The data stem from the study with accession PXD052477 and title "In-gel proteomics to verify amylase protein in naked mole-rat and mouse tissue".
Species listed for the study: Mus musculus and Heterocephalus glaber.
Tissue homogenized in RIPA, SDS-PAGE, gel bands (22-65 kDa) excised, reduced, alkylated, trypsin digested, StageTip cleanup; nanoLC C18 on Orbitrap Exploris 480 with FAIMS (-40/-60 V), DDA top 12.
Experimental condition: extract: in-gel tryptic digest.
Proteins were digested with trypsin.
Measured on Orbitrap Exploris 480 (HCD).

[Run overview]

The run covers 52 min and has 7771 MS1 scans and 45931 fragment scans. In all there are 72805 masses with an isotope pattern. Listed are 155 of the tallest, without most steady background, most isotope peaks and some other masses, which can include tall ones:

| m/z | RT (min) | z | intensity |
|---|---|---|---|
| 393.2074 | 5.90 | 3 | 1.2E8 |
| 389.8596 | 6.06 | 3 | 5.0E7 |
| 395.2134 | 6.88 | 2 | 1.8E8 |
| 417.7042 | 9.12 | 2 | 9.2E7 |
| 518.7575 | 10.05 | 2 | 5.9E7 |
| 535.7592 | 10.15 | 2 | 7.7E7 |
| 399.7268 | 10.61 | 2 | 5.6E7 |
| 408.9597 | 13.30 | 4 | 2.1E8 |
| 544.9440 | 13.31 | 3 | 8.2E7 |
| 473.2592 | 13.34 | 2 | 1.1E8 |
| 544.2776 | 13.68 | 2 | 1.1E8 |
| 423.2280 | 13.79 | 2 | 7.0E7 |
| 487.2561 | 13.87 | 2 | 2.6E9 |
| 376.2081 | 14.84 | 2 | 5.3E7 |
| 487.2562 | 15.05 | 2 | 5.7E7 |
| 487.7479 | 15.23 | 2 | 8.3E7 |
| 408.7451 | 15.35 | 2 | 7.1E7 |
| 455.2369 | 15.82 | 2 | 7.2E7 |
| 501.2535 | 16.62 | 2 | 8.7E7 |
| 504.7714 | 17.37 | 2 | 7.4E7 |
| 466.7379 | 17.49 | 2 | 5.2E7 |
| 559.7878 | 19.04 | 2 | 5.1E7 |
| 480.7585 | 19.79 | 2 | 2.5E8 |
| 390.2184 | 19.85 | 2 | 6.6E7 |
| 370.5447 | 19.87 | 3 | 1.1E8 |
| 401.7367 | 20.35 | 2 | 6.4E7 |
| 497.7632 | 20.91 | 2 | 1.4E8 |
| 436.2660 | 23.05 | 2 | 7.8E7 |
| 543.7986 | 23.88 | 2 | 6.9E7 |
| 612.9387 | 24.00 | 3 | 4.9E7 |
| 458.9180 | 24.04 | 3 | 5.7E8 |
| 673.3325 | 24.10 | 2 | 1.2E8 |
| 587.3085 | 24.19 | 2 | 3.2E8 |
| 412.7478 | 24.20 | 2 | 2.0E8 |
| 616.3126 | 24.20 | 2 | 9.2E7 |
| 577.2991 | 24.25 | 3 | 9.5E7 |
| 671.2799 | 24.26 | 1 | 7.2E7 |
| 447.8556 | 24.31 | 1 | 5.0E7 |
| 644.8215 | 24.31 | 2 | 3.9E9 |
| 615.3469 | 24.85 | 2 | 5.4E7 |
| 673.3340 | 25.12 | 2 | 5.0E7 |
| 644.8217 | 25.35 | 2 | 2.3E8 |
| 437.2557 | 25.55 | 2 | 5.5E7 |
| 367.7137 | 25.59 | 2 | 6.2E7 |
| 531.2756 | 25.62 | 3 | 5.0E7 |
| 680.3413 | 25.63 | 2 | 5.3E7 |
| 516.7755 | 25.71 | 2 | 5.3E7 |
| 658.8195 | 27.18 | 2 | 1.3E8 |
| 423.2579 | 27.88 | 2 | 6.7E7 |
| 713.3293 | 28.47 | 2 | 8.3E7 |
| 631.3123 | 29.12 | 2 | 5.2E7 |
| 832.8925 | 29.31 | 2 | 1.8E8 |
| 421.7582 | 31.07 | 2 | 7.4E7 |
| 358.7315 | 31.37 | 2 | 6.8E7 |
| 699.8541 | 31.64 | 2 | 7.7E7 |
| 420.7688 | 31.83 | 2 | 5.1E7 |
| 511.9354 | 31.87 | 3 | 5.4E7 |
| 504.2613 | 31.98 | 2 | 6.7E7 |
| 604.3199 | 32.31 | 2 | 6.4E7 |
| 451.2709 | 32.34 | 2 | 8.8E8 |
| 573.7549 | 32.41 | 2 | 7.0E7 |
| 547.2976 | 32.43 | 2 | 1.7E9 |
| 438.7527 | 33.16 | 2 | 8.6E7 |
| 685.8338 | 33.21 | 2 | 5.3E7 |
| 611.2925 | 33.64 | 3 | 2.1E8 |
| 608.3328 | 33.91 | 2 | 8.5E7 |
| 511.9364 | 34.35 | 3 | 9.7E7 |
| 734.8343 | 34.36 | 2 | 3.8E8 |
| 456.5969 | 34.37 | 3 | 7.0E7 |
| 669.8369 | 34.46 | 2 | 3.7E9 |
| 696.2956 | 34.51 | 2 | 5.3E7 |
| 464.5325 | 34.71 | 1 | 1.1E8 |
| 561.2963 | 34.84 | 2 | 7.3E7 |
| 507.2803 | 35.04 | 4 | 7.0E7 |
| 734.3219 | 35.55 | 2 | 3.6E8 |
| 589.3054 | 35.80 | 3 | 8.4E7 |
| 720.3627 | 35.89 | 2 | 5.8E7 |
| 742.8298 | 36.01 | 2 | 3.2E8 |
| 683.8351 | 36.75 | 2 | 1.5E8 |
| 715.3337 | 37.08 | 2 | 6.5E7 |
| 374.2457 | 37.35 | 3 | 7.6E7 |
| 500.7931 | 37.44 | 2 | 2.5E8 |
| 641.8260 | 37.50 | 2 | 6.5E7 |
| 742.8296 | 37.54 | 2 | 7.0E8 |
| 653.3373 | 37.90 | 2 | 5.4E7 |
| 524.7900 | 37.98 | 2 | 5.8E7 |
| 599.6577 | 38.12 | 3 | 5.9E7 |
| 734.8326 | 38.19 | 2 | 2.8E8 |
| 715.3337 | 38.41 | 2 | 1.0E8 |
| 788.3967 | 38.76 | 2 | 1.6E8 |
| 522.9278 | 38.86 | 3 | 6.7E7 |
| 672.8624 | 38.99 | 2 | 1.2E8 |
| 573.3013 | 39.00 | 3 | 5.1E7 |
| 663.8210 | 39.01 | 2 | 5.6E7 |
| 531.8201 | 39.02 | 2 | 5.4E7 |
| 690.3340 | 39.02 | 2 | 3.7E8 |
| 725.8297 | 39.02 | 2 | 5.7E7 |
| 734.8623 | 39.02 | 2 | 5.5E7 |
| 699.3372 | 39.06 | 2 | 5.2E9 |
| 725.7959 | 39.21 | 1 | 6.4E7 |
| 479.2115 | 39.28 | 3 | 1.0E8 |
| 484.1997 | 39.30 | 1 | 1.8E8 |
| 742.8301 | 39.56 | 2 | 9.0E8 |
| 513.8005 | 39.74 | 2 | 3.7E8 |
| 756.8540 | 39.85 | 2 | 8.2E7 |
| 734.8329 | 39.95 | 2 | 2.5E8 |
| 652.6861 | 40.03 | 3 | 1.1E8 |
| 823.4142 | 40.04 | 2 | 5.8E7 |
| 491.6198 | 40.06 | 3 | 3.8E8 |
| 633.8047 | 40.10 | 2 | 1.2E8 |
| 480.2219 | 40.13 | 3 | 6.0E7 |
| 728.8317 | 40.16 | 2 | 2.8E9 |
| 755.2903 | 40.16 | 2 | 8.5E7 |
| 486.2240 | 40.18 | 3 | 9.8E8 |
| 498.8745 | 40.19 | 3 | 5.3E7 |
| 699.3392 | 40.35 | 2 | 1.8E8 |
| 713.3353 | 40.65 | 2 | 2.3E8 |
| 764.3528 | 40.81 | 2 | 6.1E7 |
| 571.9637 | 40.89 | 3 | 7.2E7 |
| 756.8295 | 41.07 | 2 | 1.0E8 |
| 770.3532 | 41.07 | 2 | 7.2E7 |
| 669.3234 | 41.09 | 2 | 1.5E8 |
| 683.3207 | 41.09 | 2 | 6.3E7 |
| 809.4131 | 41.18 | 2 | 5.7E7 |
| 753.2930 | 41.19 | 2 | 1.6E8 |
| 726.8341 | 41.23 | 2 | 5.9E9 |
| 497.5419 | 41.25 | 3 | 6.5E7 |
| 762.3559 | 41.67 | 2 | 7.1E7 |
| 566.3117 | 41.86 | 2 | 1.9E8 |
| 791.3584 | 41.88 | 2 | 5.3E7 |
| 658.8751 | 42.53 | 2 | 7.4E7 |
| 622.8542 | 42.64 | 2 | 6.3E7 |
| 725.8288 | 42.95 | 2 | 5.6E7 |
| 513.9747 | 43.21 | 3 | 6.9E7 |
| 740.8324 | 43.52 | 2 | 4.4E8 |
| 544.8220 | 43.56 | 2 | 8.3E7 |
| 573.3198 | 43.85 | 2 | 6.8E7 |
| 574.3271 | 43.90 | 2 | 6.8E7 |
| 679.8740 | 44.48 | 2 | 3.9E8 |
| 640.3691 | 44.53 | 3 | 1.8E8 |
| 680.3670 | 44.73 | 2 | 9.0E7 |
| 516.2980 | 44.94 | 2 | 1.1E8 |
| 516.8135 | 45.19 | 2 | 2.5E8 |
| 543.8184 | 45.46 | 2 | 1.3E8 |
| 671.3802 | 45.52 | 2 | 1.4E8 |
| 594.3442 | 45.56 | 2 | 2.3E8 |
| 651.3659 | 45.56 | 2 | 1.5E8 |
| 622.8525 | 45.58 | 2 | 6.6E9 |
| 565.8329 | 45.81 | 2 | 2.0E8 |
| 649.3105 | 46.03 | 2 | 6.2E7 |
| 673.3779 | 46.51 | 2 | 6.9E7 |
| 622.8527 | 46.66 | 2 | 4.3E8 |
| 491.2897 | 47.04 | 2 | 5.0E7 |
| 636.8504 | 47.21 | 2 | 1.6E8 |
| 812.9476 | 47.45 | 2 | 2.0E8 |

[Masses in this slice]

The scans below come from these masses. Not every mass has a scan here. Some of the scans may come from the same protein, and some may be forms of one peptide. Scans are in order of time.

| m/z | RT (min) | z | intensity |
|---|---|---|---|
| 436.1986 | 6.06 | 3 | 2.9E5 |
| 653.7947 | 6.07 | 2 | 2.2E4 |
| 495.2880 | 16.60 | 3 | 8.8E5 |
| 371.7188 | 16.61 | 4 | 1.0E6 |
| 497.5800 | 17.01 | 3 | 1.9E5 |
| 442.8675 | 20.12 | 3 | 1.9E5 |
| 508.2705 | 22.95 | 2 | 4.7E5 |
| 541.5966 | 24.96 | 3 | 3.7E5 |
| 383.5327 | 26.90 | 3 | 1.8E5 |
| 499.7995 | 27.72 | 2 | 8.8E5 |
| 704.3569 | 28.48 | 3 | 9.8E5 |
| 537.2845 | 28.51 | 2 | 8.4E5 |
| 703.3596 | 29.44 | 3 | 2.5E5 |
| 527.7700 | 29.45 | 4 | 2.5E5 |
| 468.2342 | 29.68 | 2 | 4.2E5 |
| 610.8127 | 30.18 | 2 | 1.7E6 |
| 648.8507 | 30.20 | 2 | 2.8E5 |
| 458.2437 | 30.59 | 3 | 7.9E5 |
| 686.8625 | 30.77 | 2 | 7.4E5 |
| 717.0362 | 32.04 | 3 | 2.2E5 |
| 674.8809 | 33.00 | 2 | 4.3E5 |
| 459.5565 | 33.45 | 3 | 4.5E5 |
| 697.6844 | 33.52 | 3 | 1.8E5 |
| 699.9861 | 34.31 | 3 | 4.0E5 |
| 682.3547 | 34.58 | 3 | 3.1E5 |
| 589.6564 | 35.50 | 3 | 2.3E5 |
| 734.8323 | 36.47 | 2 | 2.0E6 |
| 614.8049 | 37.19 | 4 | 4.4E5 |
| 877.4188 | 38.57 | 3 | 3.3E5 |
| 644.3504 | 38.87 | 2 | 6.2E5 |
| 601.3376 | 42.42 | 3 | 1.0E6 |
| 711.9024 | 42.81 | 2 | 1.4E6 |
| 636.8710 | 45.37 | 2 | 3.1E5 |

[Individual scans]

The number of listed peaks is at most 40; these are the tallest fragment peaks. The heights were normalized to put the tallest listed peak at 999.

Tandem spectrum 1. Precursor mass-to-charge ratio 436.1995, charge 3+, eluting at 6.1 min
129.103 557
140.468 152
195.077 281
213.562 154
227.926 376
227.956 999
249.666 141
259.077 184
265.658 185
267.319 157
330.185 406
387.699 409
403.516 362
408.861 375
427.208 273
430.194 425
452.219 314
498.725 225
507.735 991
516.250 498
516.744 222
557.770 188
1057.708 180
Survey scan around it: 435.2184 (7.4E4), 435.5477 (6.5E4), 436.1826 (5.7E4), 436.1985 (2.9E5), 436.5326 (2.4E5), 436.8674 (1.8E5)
Sequences that fit:
  QM[+15.9949]QEDEQRAR, firm, 99%
Marked peaks: [(330.185, "y5^2"), (387.699, "y6^2 +D"), (452.219, "y7^2 +E"), (516.250, "y8^2 +Q"), (507.735, "y8-NH3^2"), (259.077, "b2-NH3"), (430.194, "p-H2O^3")]

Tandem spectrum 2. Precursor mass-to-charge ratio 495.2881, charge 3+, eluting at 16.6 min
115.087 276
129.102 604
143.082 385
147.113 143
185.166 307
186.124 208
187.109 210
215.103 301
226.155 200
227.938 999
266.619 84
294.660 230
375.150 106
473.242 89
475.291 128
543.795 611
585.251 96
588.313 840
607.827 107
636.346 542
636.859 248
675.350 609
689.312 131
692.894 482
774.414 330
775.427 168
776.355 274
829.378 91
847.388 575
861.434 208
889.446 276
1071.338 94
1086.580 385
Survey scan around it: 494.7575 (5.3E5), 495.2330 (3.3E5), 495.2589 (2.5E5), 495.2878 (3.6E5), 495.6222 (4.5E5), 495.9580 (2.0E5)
Sequences that fit:
  VLGKPKQEELNTK, firm, 99%
Marked peaks: [(147.113, "y1 +K"), (475.291, "y4 +LNT"), (861.434, "y7 +QEE"), (1086.580, "y9 +PK"), (543.795, "y9^2"), (636.346, "y11^2 +GK"), (692.894, "y12^2 +L"), (129.102, "y1-H2O"), (185.166, "a2")]

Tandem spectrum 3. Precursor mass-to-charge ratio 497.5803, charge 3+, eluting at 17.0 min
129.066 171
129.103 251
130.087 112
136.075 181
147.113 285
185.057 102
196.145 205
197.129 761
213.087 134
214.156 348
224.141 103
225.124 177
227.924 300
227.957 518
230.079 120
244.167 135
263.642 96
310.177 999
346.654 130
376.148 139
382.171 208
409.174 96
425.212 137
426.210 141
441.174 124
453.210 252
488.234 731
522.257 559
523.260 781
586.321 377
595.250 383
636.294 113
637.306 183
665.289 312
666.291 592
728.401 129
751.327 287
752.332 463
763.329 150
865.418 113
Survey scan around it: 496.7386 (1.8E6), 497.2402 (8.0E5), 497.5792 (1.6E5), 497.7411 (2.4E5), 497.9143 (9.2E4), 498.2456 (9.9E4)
Sequences that fit:
  HSDTPGPAAAPTGSPK, good, 90%
Marked peaks: [(147.113, "y1 +K"), (244.167, "y2 +P"), (586.321, "y6"), (728.401, "y8 +AA"), (441.174, "b4"), (595.250, "b6 +PG"), (346.654, "b7^2 +P"), (763.329, "b8 +A"), (382.171, "b8^2"), (453.210, "b10^2 +AA"), (129.103, "y1-H2O"), (130.087, "y1-NH3")]

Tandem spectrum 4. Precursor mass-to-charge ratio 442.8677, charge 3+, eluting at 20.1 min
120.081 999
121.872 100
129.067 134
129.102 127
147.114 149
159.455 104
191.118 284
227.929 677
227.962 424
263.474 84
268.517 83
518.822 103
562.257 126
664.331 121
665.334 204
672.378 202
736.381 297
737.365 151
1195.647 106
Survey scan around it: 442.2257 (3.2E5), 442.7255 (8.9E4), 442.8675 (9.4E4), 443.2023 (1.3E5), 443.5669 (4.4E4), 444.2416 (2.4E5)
Sequences that fit: no confident match

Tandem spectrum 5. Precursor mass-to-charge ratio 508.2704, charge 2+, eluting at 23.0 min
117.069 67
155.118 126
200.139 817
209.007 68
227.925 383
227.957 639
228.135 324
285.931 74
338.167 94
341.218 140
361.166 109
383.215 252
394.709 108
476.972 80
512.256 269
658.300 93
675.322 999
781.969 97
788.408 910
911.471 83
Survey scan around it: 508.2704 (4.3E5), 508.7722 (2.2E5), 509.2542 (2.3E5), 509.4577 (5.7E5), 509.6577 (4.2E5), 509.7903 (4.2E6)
Sequences that fit:
  NLLYEHAR, firm, 99%
Marked peaks: [(383.215, "y3 +HAR"), (512.256, "y4 +E"), (675.322, "y5 +Y"), (338.167, "y5^2"), (788.408, "y6 +L"), (394.709, "y6^2"), (228.135, "b2 +NL"), (341.218, "b3 +L"), (658.300, "y5-NH3"), (200.139, "a2")]

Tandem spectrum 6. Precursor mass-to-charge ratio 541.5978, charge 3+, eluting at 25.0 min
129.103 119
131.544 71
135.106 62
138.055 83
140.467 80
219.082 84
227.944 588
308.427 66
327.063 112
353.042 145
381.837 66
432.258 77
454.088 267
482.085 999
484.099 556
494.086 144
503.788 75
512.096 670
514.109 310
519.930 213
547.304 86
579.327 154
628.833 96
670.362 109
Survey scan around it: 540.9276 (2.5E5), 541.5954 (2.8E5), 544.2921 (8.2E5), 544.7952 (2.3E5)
Sequences that fit:
  SMM[+15.9949]YSGELKFEKR isolated at M+1, good, 85%
  SM[+15.9949]MYSGELKFEKR isolated at M+1, speculative, 5%
Marked peaks (top candidate): [(432.258, "y3 +EKR"), (579.327, "y4 +F"), (503.788, "y8^2"), (547.304, "y9^2 +S"), (628.833, "y10^2 +Y"), (219.082, "b2 +SM"), (519.930, "p-CH4SO^3")]

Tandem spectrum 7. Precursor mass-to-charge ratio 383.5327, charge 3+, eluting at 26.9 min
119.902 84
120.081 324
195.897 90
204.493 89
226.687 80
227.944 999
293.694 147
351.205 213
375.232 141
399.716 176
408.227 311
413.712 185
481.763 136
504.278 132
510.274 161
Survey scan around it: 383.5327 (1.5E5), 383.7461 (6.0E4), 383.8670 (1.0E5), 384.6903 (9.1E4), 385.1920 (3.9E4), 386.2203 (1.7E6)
Sequences that fit:
  EGFNDVVRGR, firm, 99%
Marked peaks: [(293.694, "y5^2"), (351.205, "y6^2 +D"), (408.227, "y7^2 +N"), (481.763, "y8^2 +F"), (510.274, "y9^2 +G"), (399.716, "y7-NH3^2"), (120.081, "F immonium")]

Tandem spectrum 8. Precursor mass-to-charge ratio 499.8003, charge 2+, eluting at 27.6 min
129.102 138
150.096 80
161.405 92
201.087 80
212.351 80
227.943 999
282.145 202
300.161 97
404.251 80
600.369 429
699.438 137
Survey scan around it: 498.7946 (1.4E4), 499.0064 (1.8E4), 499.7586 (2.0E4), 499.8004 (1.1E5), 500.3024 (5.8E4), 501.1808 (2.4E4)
Sequences that fit:
  [+42.0106]-ASVVPVKEK, good, 90%
Marked peaks: [(404.251, "y3 +KEK"), (600.369, "y5 +PV"), (699.438, "y6 +V"), (201.087, "b2 +[+42.0106]-AS"), (129.102, "y1-H2O"), (282.145, "b3-H2O")]

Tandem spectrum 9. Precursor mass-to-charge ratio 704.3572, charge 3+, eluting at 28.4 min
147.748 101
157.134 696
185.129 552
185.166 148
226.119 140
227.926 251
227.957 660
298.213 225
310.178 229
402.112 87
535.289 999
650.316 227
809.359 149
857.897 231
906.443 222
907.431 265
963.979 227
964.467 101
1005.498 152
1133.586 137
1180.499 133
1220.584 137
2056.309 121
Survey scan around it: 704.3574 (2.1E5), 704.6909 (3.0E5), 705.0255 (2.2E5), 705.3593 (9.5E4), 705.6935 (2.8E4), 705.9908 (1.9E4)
Sequences that fit:
  ALLVNQDHSQVQQDPQYK, firm, 99%
Marked peaks: [(310.178, "y2 +YK"), (535.289, "y4 +PQ"), (650.316, "y5 +D"), (906.443, "y7 +QQ"), (1005.498, "y8 +V"), (1220.584, "y10 +SQ"), (857.897, "y14^2"), (907.431, "y15^2 +V"), (963.979, "y16^2 +L"), (185.129, "b2 +AL"), (298.213, "b3 +L"), (157.134, "a2"), (226.119, "PQ internal")]

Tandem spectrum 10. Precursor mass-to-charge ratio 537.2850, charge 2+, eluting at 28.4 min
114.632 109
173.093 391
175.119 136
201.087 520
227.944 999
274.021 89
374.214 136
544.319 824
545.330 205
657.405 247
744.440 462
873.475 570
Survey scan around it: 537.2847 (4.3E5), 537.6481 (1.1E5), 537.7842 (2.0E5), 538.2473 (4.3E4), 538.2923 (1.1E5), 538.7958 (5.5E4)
Sequences that fit:
  AEESLGLAGAR, firm, 99%
Marked peaks: [(175.119, "y1 +R"), (374.214, "y4 +AGA"), (544.319, "y6 +GL"), (657.405, "y7 +L"), (744.440, "y8 +S"), (873.475, "y9 +E"), (201.087, "b2 +AE"), (173.093, "a2")]

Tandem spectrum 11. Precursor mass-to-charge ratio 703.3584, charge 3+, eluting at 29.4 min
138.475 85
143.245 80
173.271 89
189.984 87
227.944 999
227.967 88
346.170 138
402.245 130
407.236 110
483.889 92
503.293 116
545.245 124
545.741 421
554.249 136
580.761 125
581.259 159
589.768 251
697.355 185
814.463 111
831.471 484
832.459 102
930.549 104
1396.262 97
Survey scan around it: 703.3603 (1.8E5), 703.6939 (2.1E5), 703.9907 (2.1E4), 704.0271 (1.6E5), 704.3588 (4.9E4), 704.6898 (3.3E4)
Sequences that fit:
  QAGGREHAGGADAVQTVTGGLR, tentative, 60%
  something unlisted, tentative, 40%
Marked peaks: [(402.245, "y4"), (503.293, "y5 +T"), (831.471, "y8 +QTV"), (554.249, "b12^2"), (589.768, "b13^2 +A"), (407.236, "y8-H2O^2"), (545.245, "b12-H2O^2"), (545.741, "b12-NH3^2"), (580.761, "b13-H2O^2"), (581.259, "b13-NH3^2"), (697.355, "p-H2O^3")]

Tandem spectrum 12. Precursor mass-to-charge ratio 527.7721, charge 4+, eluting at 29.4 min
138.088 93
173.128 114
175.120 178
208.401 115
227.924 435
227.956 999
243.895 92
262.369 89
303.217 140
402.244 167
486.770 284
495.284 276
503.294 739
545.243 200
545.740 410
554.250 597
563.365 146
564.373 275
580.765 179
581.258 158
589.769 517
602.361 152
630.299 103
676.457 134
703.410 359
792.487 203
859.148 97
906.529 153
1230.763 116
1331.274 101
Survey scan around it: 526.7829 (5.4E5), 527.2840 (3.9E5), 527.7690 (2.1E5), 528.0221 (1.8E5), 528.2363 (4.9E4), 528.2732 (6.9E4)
Sequences that fit:
  QAGGREHAGGADAVQTVTGGLR, good, 90%
Marked peaks: [(175.120, "y1 +R"), (402.244, "y4 +GGL"), (503.294, "y5 +T"), (602.361, "y6 +V"), (703.410, "y7 +T"), (554.250, "b12^2"), (589.769, "b13^2 +A"), (545.243, "b12-H2O^2"), (545.740, "b12-NH3^2"), (580.765, "b13-H2O^2"), (581.258, "b13-NH3^2"), (630.299, "b14-H2O^2")]

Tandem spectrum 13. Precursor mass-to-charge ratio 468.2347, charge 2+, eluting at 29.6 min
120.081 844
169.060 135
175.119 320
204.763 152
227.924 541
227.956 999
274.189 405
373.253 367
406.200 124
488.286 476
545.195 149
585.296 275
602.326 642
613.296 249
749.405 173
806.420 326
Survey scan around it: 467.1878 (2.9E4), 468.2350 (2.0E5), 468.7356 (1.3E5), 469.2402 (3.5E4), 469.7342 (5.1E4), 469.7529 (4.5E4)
Sequences that fit:
  EGFNDVVR, firm, 99%
Marked peaks: [(175.119, "y1 +R"), (274.189, "y2 +V"), (373.253, "y3 +V"), (488.286, "y4 +D"), (602.326, "y5 +N"), (749.405, "y6 +F"), (806.420, "y7 +G"), (585.296, "y5-NH3"), (169.060, "b2-H2O"), (545.195, "b5-H2O"), (120.081, "F immonium")]

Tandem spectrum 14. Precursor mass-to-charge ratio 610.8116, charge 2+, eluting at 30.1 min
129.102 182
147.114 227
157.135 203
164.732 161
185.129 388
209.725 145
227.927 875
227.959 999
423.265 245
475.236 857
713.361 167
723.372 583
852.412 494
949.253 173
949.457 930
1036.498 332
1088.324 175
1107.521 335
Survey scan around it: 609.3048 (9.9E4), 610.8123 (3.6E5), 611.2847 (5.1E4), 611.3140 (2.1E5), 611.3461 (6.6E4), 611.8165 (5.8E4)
Sequences that fit:
  IASPEGQDYLK, firm, 99%
Marked peaks: [(147.114, "y1 +K"), (423.265, "y3 +YL"), (723.372, "y6 +GQD"), (852.412, "y7 +E"), (949.457, "y8 +P"), (475.236, "y8^2"), (1036.498, "y9 +S"), (1107.521, "y10 +A"), (185.129, "b2 +IA"), (129.102, "y1-H2O"), (157.135, "a2")]

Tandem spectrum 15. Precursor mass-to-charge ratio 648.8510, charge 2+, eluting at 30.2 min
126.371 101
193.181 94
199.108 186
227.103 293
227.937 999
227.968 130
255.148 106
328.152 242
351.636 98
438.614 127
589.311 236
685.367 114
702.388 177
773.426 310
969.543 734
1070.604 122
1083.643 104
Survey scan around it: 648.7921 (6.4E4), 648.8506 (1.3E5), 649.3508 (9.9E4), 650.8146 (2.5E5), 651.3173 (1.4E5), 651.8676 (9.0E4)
Sequences that fit:
  PETPVALGSAAQR, good, 90%
Marked peaks: [(589.311, "y6"), (702.388, "y7 +L"), (773.426, "y8 +A"), (969.543, "y10 +PV"), (1070.604, "y11 +T"), (227.103, "b2 +PE"), (328.152, "b3 +T"), (685.367, "y7-NH3"), (199.108, "a2")]

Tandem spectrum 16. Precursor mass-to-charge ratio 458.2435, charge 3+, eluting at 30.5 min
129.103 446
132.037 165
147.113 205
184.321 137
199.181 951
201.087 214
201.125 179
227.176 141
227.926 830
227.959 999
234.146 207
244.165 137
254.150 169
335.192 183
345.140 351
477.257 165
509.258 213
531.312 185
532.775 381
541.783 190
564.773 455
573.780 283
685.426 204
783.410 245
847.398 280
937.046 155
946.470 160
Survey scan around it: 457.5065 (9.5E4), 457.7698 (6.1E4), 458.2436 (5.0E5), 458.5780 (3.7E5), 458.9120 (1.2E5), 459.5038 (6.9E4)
Sequences that fit:
  LIEAVDHM[+15.9949]LTSK, firm, 99%
Marked peaks: [(147.113, "y1 +K"), (234.146, "y2 +S"), (335.192, "y3 +T"), (847.398, "y7"), (946.470, "y8 +V"), (509.258, "y9^2 +A"), (573.780, "y10^2 +E"), (227.176, "b2 +LI"), (129.103, "y1-H2O"), (531.312, "y5-CH4SO"), (477.257, "y9-CH4SO^2"), (541.783, "y10-CH4SO^2"), (564.773, "y10-H2O^2"), (199.181, "a2")]

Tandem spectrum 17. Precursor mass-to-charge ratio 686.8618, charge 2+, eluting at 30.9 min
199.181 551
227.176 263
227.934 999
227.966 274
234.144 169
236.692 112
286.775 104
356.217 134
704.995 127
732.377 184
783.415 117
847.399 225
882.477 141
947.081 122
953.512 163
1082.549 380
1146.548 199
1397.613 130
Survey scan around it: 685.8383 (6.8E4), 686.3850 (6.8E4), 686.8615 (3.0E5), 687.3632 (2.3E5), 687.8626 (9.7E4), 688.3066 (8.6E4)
Same neutral mass as scan 16, in a different charge state and at about the same time. Shared peaks include scan 16's b2, y2 and y7.
Sequences that fit:
  LIEAVDHM[+15.9949]LTSK, good, 90%
Marked peaks: [(234.144, "y2 +SK"), (732.377, "y6"), (847.399, "y7 +D"), (1146.548, "y10 +EAV"), (227.176, "b2 +LI"), (356.217, "b3 +E"), (953.512, "y9-CH4SO"), (1082.549, "y10-CH4SO"), (199.181, "a2")]

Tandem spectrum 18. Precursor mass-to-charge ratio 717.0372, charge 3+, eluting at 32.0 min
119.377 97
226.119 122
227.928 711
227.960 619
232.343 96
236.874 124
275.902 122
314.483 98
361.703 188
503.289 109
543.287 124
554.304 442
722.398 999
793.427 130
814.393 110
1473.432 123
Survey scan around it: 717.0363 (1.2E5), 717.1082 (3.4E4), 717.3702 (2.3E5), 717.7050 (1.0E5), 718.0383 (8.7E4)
Sequences that fit:
  ATAAEVLKDQEEAAPAPGQPR, tentative, 60%
  something unlisted, tentative, 40%
Marked peaks: [(554.304, "y5"), (722.398, "y7 +PA"), (361.703, "y7^2"), (793.427, "y8 +A"), (543.287, "b6"), (226.119, "b3-H2O")]

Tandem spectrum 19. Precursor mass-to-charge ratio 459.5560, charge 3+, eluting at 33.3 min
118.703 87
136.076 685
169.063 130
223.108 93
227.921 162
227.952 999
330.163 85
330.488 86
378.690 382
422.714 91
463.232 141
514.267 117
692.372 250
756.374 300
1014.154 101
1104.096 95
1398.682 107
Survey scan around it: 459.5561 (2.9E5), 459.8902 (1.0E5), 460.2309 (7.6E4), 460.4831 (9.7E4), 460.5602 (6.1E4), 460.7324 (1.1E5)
Sequences that fit:
  EGYSALPHLDM[+15.9949]K, good, 90%
Marked peaks: [(330.163, "y5^2"), (756.374, "y6 +P"), (378.690, "y6^2"), (514.267, "y9^2 +SAL"), (692.372, "y6-CH4SO"), (169.063, "b2-H2O"), (463.232, "PHLD internal"), (136.076, "Y immonium")]

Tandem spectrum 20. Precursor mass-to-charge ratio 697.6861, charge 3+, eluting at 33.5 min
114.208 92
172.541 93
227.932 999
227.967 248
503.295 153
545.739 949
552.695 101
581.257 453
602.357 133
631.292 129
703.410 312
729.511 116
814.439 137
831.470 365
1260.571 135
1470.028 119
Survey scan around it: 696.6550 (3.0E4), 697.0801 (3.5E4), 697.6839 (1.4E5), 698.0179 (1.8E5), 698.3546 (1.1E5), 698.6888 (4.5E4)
Against scan 12, the neutral mass is about 17.02 Da lighter. The peaks in common include that scan's y5, y6 and y7. Shifted by that mass, divided by the ion's charge: scan 12's b12^2 to 545.739, b13^2 to 581.257.
Sequences that fit:
  [-17.0265]-QAGGREHAGGADAVQTVTGGLR, good, 90%
Marked peaks: [(503.295, "y5"), (602.357, "y6 +V"), (703.410, "y7 +T"), (831.470, "y8 +Q"), (545.739, "b12^2"), (581.257, "b13^2 +A"), (1260.571, "b14 +V"), (814.439, "y8-NH3")]

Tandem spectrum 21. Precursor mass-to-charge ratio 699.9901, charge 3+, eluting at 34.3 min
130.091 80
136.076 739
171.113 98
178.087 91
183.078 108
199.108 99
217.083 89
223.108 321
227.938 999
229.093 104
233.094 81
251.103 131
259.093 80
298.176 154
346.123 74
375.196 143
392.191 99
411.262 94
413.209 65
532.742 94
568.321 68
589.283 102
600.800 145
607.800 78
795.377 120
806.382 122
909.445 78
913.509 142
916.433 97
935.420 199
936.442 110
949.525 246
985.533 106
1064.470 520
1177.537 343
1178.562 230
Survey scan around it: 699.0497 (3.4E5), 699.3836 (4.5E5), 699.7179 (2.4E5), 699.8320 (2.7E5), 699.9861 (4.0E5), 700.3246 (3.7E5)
Sequences that fit:
  YSEEANNLIEEC[+57.0215]E[+14.0157]KAER, speculative, 20%
  YSEEANNLIEEC[+57.0215]EK[+14.0157]AER, speculative, 15%
  something unlisted, fair, 65%
Marked peaks (top candidate): [(375.196, "y3 +AER"), (806.382, "y6 +C[+57.0215]E[+14.0157]K"), (935.420, "y7 +E"), (1064.470, "y8 +E"), (532.742, "y8^2"), (1177.537, "y9 +I"), (589.283, "y9^2"), (795.377, "y13^2"), (251.103, "b2 +YS"), (233.094, "b2-H2O"), (223.108, "a2"), (217.083, "SE internal"), (229.093, "NN internal"), (259.093, "EE internal"), (346.123, "SEE internal"), (136.076, "Y immonium")]

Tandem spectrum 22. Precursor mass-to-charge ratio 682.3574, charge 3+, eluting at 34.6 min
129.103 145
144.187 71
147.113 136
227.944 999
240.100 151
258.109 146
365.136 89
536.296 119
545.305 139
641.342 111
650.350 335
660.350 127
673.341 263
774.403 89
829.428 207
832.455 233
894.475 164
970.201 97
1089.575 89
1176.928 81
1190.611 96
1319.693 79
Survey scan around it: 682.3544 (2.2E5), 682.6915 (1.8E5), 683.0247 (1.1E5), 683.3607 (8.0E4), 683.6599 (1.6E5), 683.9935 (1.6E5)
Sequences that fit:
  EQIQNLETEKSTVAEAVR, good, 90%
Marked peaks: [(545.305, "y5"), (832.455, "y8 +STV"), (1089.575, "y10 +EK"), (1319.693, "y12 +ET"), (660.350, "y12^2"), (894.475, "y16^2"), (258.109, "b2 +EQ"), (536.296, "y10-H2O^2"), (829.428, "y15-NH3^2"), (240.100, "b2-H2O")]

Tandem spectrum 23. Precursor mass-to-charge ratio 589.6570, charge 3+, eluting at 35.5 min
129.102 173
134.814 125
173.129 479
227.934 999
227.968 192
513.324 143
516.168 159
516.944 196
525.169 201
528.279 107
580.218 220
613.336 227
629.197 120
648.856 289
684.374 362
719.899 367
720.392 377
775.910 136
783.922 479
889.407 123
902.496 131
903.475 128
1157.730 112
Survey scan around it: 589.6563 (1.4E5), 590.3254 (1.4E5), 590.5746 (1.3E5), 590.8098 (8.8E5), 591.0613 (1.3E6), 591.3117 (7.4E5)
Sequences that fit:
  SIQAAAGLAEGREPGLAR, good, 90%
Marked peaks: [(528.279, "y10^2"), (613.336, "y12^2 +GL"), (648.856, "y13^2 +A"), (684.374, "y14^2 +A"), (719.899, "y15^2 +A"), (783.922, "y16^2 +Q"), (173.129, "a2")]

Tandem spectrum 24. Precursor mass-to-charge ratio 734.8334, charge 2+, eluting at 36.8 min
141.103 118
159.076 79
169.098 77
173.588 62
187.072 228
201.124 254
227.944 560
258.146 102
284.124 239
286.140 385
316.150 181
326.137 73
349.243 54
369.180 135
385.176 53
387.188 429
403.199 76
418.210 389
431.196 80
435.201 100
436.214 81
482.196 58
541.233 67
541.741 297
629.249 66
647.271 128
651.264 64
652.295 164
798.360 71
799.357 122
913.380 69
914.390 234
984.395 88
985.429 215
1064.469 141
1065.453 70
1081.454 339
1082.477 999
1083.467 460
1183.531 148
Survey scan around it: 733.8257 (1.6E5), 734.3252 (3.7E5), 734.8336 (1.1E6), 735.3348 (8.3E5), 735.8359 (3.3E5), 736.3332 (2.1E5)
Sequences that fit: no reliable match

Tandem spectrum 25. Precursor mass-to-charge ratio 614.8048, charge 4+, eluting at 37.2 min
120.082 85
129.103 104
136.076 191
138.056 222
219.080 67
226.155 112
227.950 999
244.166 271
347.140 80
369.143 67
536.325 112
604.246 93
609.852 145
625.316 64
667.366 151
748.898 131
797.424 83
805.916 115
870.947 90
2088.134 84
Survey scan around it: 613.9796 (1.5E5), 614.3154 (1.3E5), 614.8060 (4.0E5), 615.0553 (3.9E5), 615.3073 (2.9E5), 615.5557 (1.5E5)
Sequences that fit:
  AM[+15.9949]QEQLENYDFSKFHSLKPK, good, 90%
Marked peaks: [(244.166, "y2 +PK"), (536.325, "y9^2"), (609.852, "y10^2 +F"), (667.366, "y11^2 +D"), (748.898, "y12^2 +Y"), (805.916, "y13^2 +N"), (219.080, "b2 +AM[+15.9949]"), (347.140, "b3 +Q"), (604.246, "b5 +EQ"), (129.103, "y1-H2O"), (226.155, "y2-H2O"), (120.082, "F immonium"), (136.076, "Y immonium")]

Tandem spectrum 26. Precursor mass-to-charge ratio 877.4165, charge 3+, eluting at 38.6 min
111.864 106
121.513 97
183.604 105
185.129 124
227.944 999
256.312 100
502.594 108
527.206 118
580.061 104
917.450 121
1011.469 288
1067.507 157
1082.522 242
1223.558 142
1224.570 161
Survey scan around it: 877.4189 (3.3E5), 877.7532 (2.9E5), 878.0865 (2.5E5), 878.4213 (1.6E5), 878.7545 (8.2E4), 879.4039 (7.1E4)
Sequences that fit:
  IASPEGQDYLKGM[+15.9949]AAAGNYAW[+31.9898]VNR, speculative, 35%
  something unlisted, fair, 65%
Marked peaks: [(1011.469, "y8"), (1082.522, "y9 +A"), (1224.570, "y11 +AA"), (1223.558, "y22^2"), (185.129, "b2 +IA")]

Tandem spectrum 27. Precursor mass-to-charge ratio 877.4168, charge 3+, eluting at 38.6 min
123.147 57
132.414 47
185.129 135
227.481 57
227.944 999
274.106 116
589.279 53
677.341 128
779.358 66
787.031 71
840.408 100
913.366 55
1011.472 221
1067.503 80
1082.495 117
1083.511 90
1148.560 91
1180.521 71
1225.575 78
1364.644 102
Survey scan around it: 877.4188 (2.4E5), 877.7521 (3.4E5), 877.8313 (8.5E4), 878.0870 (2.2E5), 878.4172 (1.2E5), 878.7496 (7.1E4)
Sequences that fit:
  IASPEGQDYLKGM[+15.9949]AAAGNYAW[+31.9898]VNR, speculative, 35%
  something unlisted, fair, 65%
Marked peaks: [(677.341, "y5"), (840.408, "y6 +Y"), (1011.472, "y8 +GN"), (1082.495, "y9 +A"), (787.031, "y21^3"), (185.129, "b2 +IA"), (589.279, "y4-NH3"), (1364.644, "y13-CH4SO")]

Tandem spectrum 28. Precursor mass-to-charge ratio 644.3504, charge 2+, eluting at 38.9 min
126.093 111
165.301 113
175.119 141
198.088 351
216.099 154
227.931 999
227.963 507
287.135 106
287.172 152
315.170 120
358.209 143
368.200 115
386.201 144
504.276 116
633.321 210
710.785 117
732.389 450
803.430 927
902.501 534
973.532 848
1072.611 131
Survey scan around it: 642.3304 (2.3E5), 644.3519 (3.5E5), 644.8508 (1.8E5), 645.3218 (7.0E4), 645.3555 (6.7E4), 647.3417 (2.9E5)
Sequences that fit:
  GSAVAVAVEETVR, firm, 99%
Marked peaks: [(175.119, "y1 +R"), (504.276, "y4 +ETV"), (633.321, "y5 +E"), (732.389, "y6 +V"), (803.430, "y7 +A"), (902.501, "y8 +V"), (973.532, "y9 +A"), (1072.611, "y10 +V"), (216.099, "b3 +GSA"), (315.170, "b4 +V"), (386.201, "b5 +A"), (358.209, "y3-NH3"), (198.088, "b3-H2O"), (368.200, "b5-H2O"), (287.172, "a4")]

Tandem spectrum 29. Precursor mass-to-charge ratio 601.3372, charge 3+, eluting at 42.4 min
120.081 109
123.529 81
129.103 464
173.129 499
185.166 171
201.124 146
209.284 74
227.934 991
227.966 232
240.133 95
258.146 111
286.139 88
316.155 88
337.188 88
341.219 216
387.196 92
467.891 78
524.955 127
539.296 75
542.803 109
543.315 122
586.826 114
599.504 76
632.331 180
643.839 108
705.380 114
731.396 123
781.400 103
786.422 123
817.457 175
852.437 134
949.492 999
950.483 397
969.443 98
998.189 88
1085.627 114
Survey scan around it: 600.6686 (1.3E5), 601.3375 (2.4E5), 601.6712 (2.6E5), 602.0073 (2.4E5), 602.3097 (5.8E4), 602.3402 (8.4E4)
Sequences that fit:
  VLQVVGEKPAFSFQPR, good, 90%
Marked peaks: [(781.400, "y6"), (852.437, "y7 +A"), (949.492, "y8 +P"), (539.296, "y9^2 +K"), (632.331, "y11^2 +GE"), (731.396, "y13^2 +VV"), (341.219, "b3 +VLQ"), (786.422, "y14-H2O^2"), (185.166, "a2"), (286.139, "VGE internal"), (120.081, "F immonium")]

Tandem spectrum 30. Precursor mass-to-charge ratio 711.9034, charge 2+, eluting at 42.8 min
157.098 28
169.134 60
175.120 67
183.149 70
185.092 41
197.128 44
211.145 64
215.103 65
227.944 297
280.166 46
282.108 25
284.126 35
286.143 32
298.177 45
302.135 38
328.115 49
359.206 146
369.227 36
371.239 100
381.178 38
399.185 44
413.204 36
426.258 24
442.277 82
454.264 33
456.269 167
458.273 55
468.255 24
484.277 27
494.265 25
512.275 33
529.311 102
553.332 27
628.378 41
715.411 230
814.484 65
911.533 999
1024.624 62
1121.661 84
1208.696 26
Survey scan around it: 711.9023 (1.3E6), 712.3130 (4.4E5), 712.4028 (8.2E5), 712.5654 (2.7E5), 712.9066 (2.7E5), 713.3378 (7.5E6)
Sequences that fit:
  VDSPLPVSVAVPSR, firm, 99%
Marked peaks: [(175.120, "y1 +R"), (359.206, "y3 +PS"), (458.273, "y4 +V"), (529.311, "y5 +A"), (628.378, "y6 +V"), (715.411, "y7 +S"), (814.484, "y8 +V"), (911.533, "y9 +P"), (456.269, "y9^2"), (1024.624, "y10 +L"), (1121.661, "y11 +P"), (1208.696, "y12 +S"), (215.103, "b2 +VD"), (302.135, "b3 +S"), (399.185, "b4 +P"), (512.275, "b5 +L"), (284.126, "b3-H2O"), (381.178, "b4-H2O"), (494.265, "b5-H2O"), (484.277, "a5"), (157.098, "SP-CO internal"), (169.134, "PV-CO internal"), (183.149, "PL-CO internal"), (185.092, "SP internal"), (197.128, "PV internal"), (211.145, "PL internal"), (280.166, "SPL-H2O internal"), (298.177, "SPL internal"), (413.204, "DSPL internal"), (454.264, "PVSVA internal"), (553.332, "PVSVAV internal")]

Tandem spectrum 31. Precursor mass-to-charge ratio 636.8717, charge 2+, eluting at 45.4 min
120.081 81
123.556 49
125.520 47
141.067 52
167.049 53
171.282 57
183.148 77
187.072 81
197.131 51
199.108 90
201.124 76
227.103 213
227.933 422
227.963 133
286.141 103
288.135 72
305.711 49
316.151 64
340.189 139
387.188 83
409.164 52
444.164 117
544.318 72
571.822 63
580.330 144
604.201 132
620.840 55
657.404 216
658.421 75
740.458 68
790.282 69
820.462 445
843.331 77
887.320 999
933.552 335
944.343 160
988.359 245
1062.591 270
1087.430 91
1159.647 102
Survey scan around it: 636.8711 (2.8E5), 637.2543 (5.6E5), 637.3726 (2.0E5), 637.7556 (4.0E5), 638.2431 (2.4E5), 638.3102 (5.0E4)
Sequences that fit:
  LPEIYLQLQR, firm, 99%
Marked peaks: [(544.318, "y4"), (657.404, "y5 +L"), (820.462, "y6 +Y"), (933.552, "y7 +I"), (1062.591, "y8 +E"), (1159.647, "y9 +P"), (580.330, "y9^2"), (340.189, "b3 +LPE"), (571.822, "y9-NH3^2"), (183.148, "a2")]

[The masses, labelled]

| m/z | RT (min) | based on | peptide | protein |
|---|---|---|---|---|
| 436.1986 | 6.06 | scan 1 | QM[+15.9949]QEDEQRAR | Paralemmin-1 (G5C5W8) |
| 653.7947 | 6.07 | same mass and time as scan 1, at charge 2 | QM[+15.9949]QEDEQRAR | Paralemmin-1 (G5C5W8) |
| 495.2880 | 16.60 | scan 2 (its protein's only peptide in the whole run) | VLGKPKQEELNTK | MYL3 (rests on one peptide) |
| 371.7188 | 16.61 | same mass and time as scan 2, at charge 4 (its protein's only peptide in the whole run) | VLGKPKQEELNTK | MYL3 (rests on one peptide) |
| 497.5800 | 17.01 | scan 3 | HSDTPGPAAAPTGSPK | PGC-1 and ERR-induced regulator in muscle protein 1 (G5ATR7) |
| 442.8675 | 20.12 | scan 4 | unknown | - |
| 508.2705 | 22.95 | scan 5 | NLLYEHAR | serine--tRNA ligase (G5AM99) |
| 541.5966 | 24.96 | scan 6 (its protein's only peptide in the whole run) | SMM[+15.9949]YSGELKFEKR isolated at M+1 (site uncertain) | Impdh1 (rests on one peptide) |
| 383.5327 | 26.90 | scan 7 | EGFNDVVRGR | Qrsl1 |
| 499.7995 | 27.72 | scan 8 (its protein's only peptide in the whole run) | [+42.0106]-ASVVPVKEK | Pentatricopeptide repeat-containing protein 1 (G5AX92) (rests on one peptide) |
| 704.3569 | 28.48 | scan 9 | ALLVNQDHSQVQQDPQYK | a variant or close relative of serine--tRNA ligase (G5AM99) |
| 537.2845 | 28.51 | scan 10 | AEESLGLAGAR | PGC-1 and ERR-induced regulator in muscle protein 1 (G5ATR7) |
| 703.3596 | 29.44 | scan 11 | QAGGREHAGGADAVQTVTGGLR (uncertain) | Ehd4, if the peptide is right |
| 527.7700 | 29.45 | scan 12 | QAGGREHAGGADAVQTVTGGLR | Ehd4 |
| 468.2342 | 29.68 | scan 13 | EGFNDVVR | Qrsl1 |
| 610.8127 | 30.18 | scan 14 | IASPEGQDYLK | Rtcb |
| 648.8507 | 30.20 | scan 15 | PETPVALGSAAQR | Ero1a |
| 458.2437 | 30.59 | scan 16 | LIEAVDHM[+15.9949]LTSK | Ehd4 |
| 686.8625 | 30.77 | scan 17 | LIEAVDHM[+15.9949]LTSK | Ehd4 |
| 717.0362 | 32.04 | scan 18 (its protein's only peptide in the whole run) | ATAAEVLKDQEEAAPAPGQPR (uncertain) | Sickle tail protein homolog isoform X1 (A0AAX6RIF2), if the peptide is right (rests on one peptide) |
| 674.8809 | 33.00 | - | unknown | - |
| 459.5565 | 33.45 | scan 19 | EGYSALPHLDM[+15.9949]K | serine--tRNA ligase (G5AM99) |
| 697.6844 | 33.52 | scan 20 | [-17.0265]-QAGGREHAGGADAVQTVTGGLR | Ehd4 |
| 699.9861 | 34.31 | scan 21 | YSEEANNLIEEC[+57.0215]E[+14.0157]KAER (only a guess) | Ero1a, if the peptide is right |
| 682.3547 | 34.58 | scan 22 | EQIQNLETEKSTVAEAVR | serine--tRNA ligase (G5AM99) |
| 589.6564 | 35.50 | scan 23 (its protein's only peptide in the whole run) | SIQAAAGLAEGREPGLAR | Amine oxidase (A0AAX6STN2) (rests on one peptide) |
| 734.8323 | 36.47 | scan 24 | unknown | - |
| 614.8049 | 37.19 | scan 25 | AM[+15.9949]QEQLENYDFSKFHSLKPK | Ehd4 |
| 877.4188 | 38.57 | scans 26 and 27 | IASPEGQDYLKGM[+15.9949]AAAGNYAW[+31.9898]VNR (only a guess) | Rtcb, if the peptide is right |
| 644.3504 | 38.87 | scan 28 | GSAVAVAVEETVR | Paralemmin-1 (G5C5W8) |
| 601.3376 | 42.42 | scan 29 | VLQVVGEKPAFSFQPR | serine--tRNA ligase (G5AM99) |
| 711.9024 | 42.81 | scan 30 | VDSPLPVSVAVPSR | PGC-1 and ERR-induced regulator in muscle protein 1 (G5ATR7) |
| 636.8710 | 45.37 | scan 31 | LPEIYLQLQR | Ehd4 |

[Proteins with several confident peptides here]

- Scans 1 and 28: 2 peptides of Paralemmin-1 (GW7_08105, G5C5W8, Heterocephalus glaber). These scans cover residues 152-161 and 340-352 of its 474 residues.
- Scans 3, 10 and 30: 3 peptides of PGC-1 and ERR-induced regulator in muscle protein 1 (GW7_21697, G5ATR7, Heterocephalus glaber). These scans cover residues 298-313, 319-329 and 439-452 of its 788 residues.
- Scans 5, 9, 19, 22 and 29: 5 peptides of serine--tRNA ligase (GW7_16701, G5AM99, Heterocephalus glaber) or of its close relatives.
- Scans 7 and 13: 2 peptides of Glutamyl-tRNA(Gln) amidotransferase subunit A, mitochondrial (Qrsl1, Q9CZN8, Mus musculus). These scans cover residues 363-372 of its 525 residues.
- Scans 12, 16, 17, 20, 25 and 31: 4 peptides of EH domain-containing protein 4 (Ehd4, A0AAX6PZJ7, Heterocephalus glaber). These scans cover residues 8-29, 338-347 and 361-392 of its 541 residues. Scan 11 may belong here too.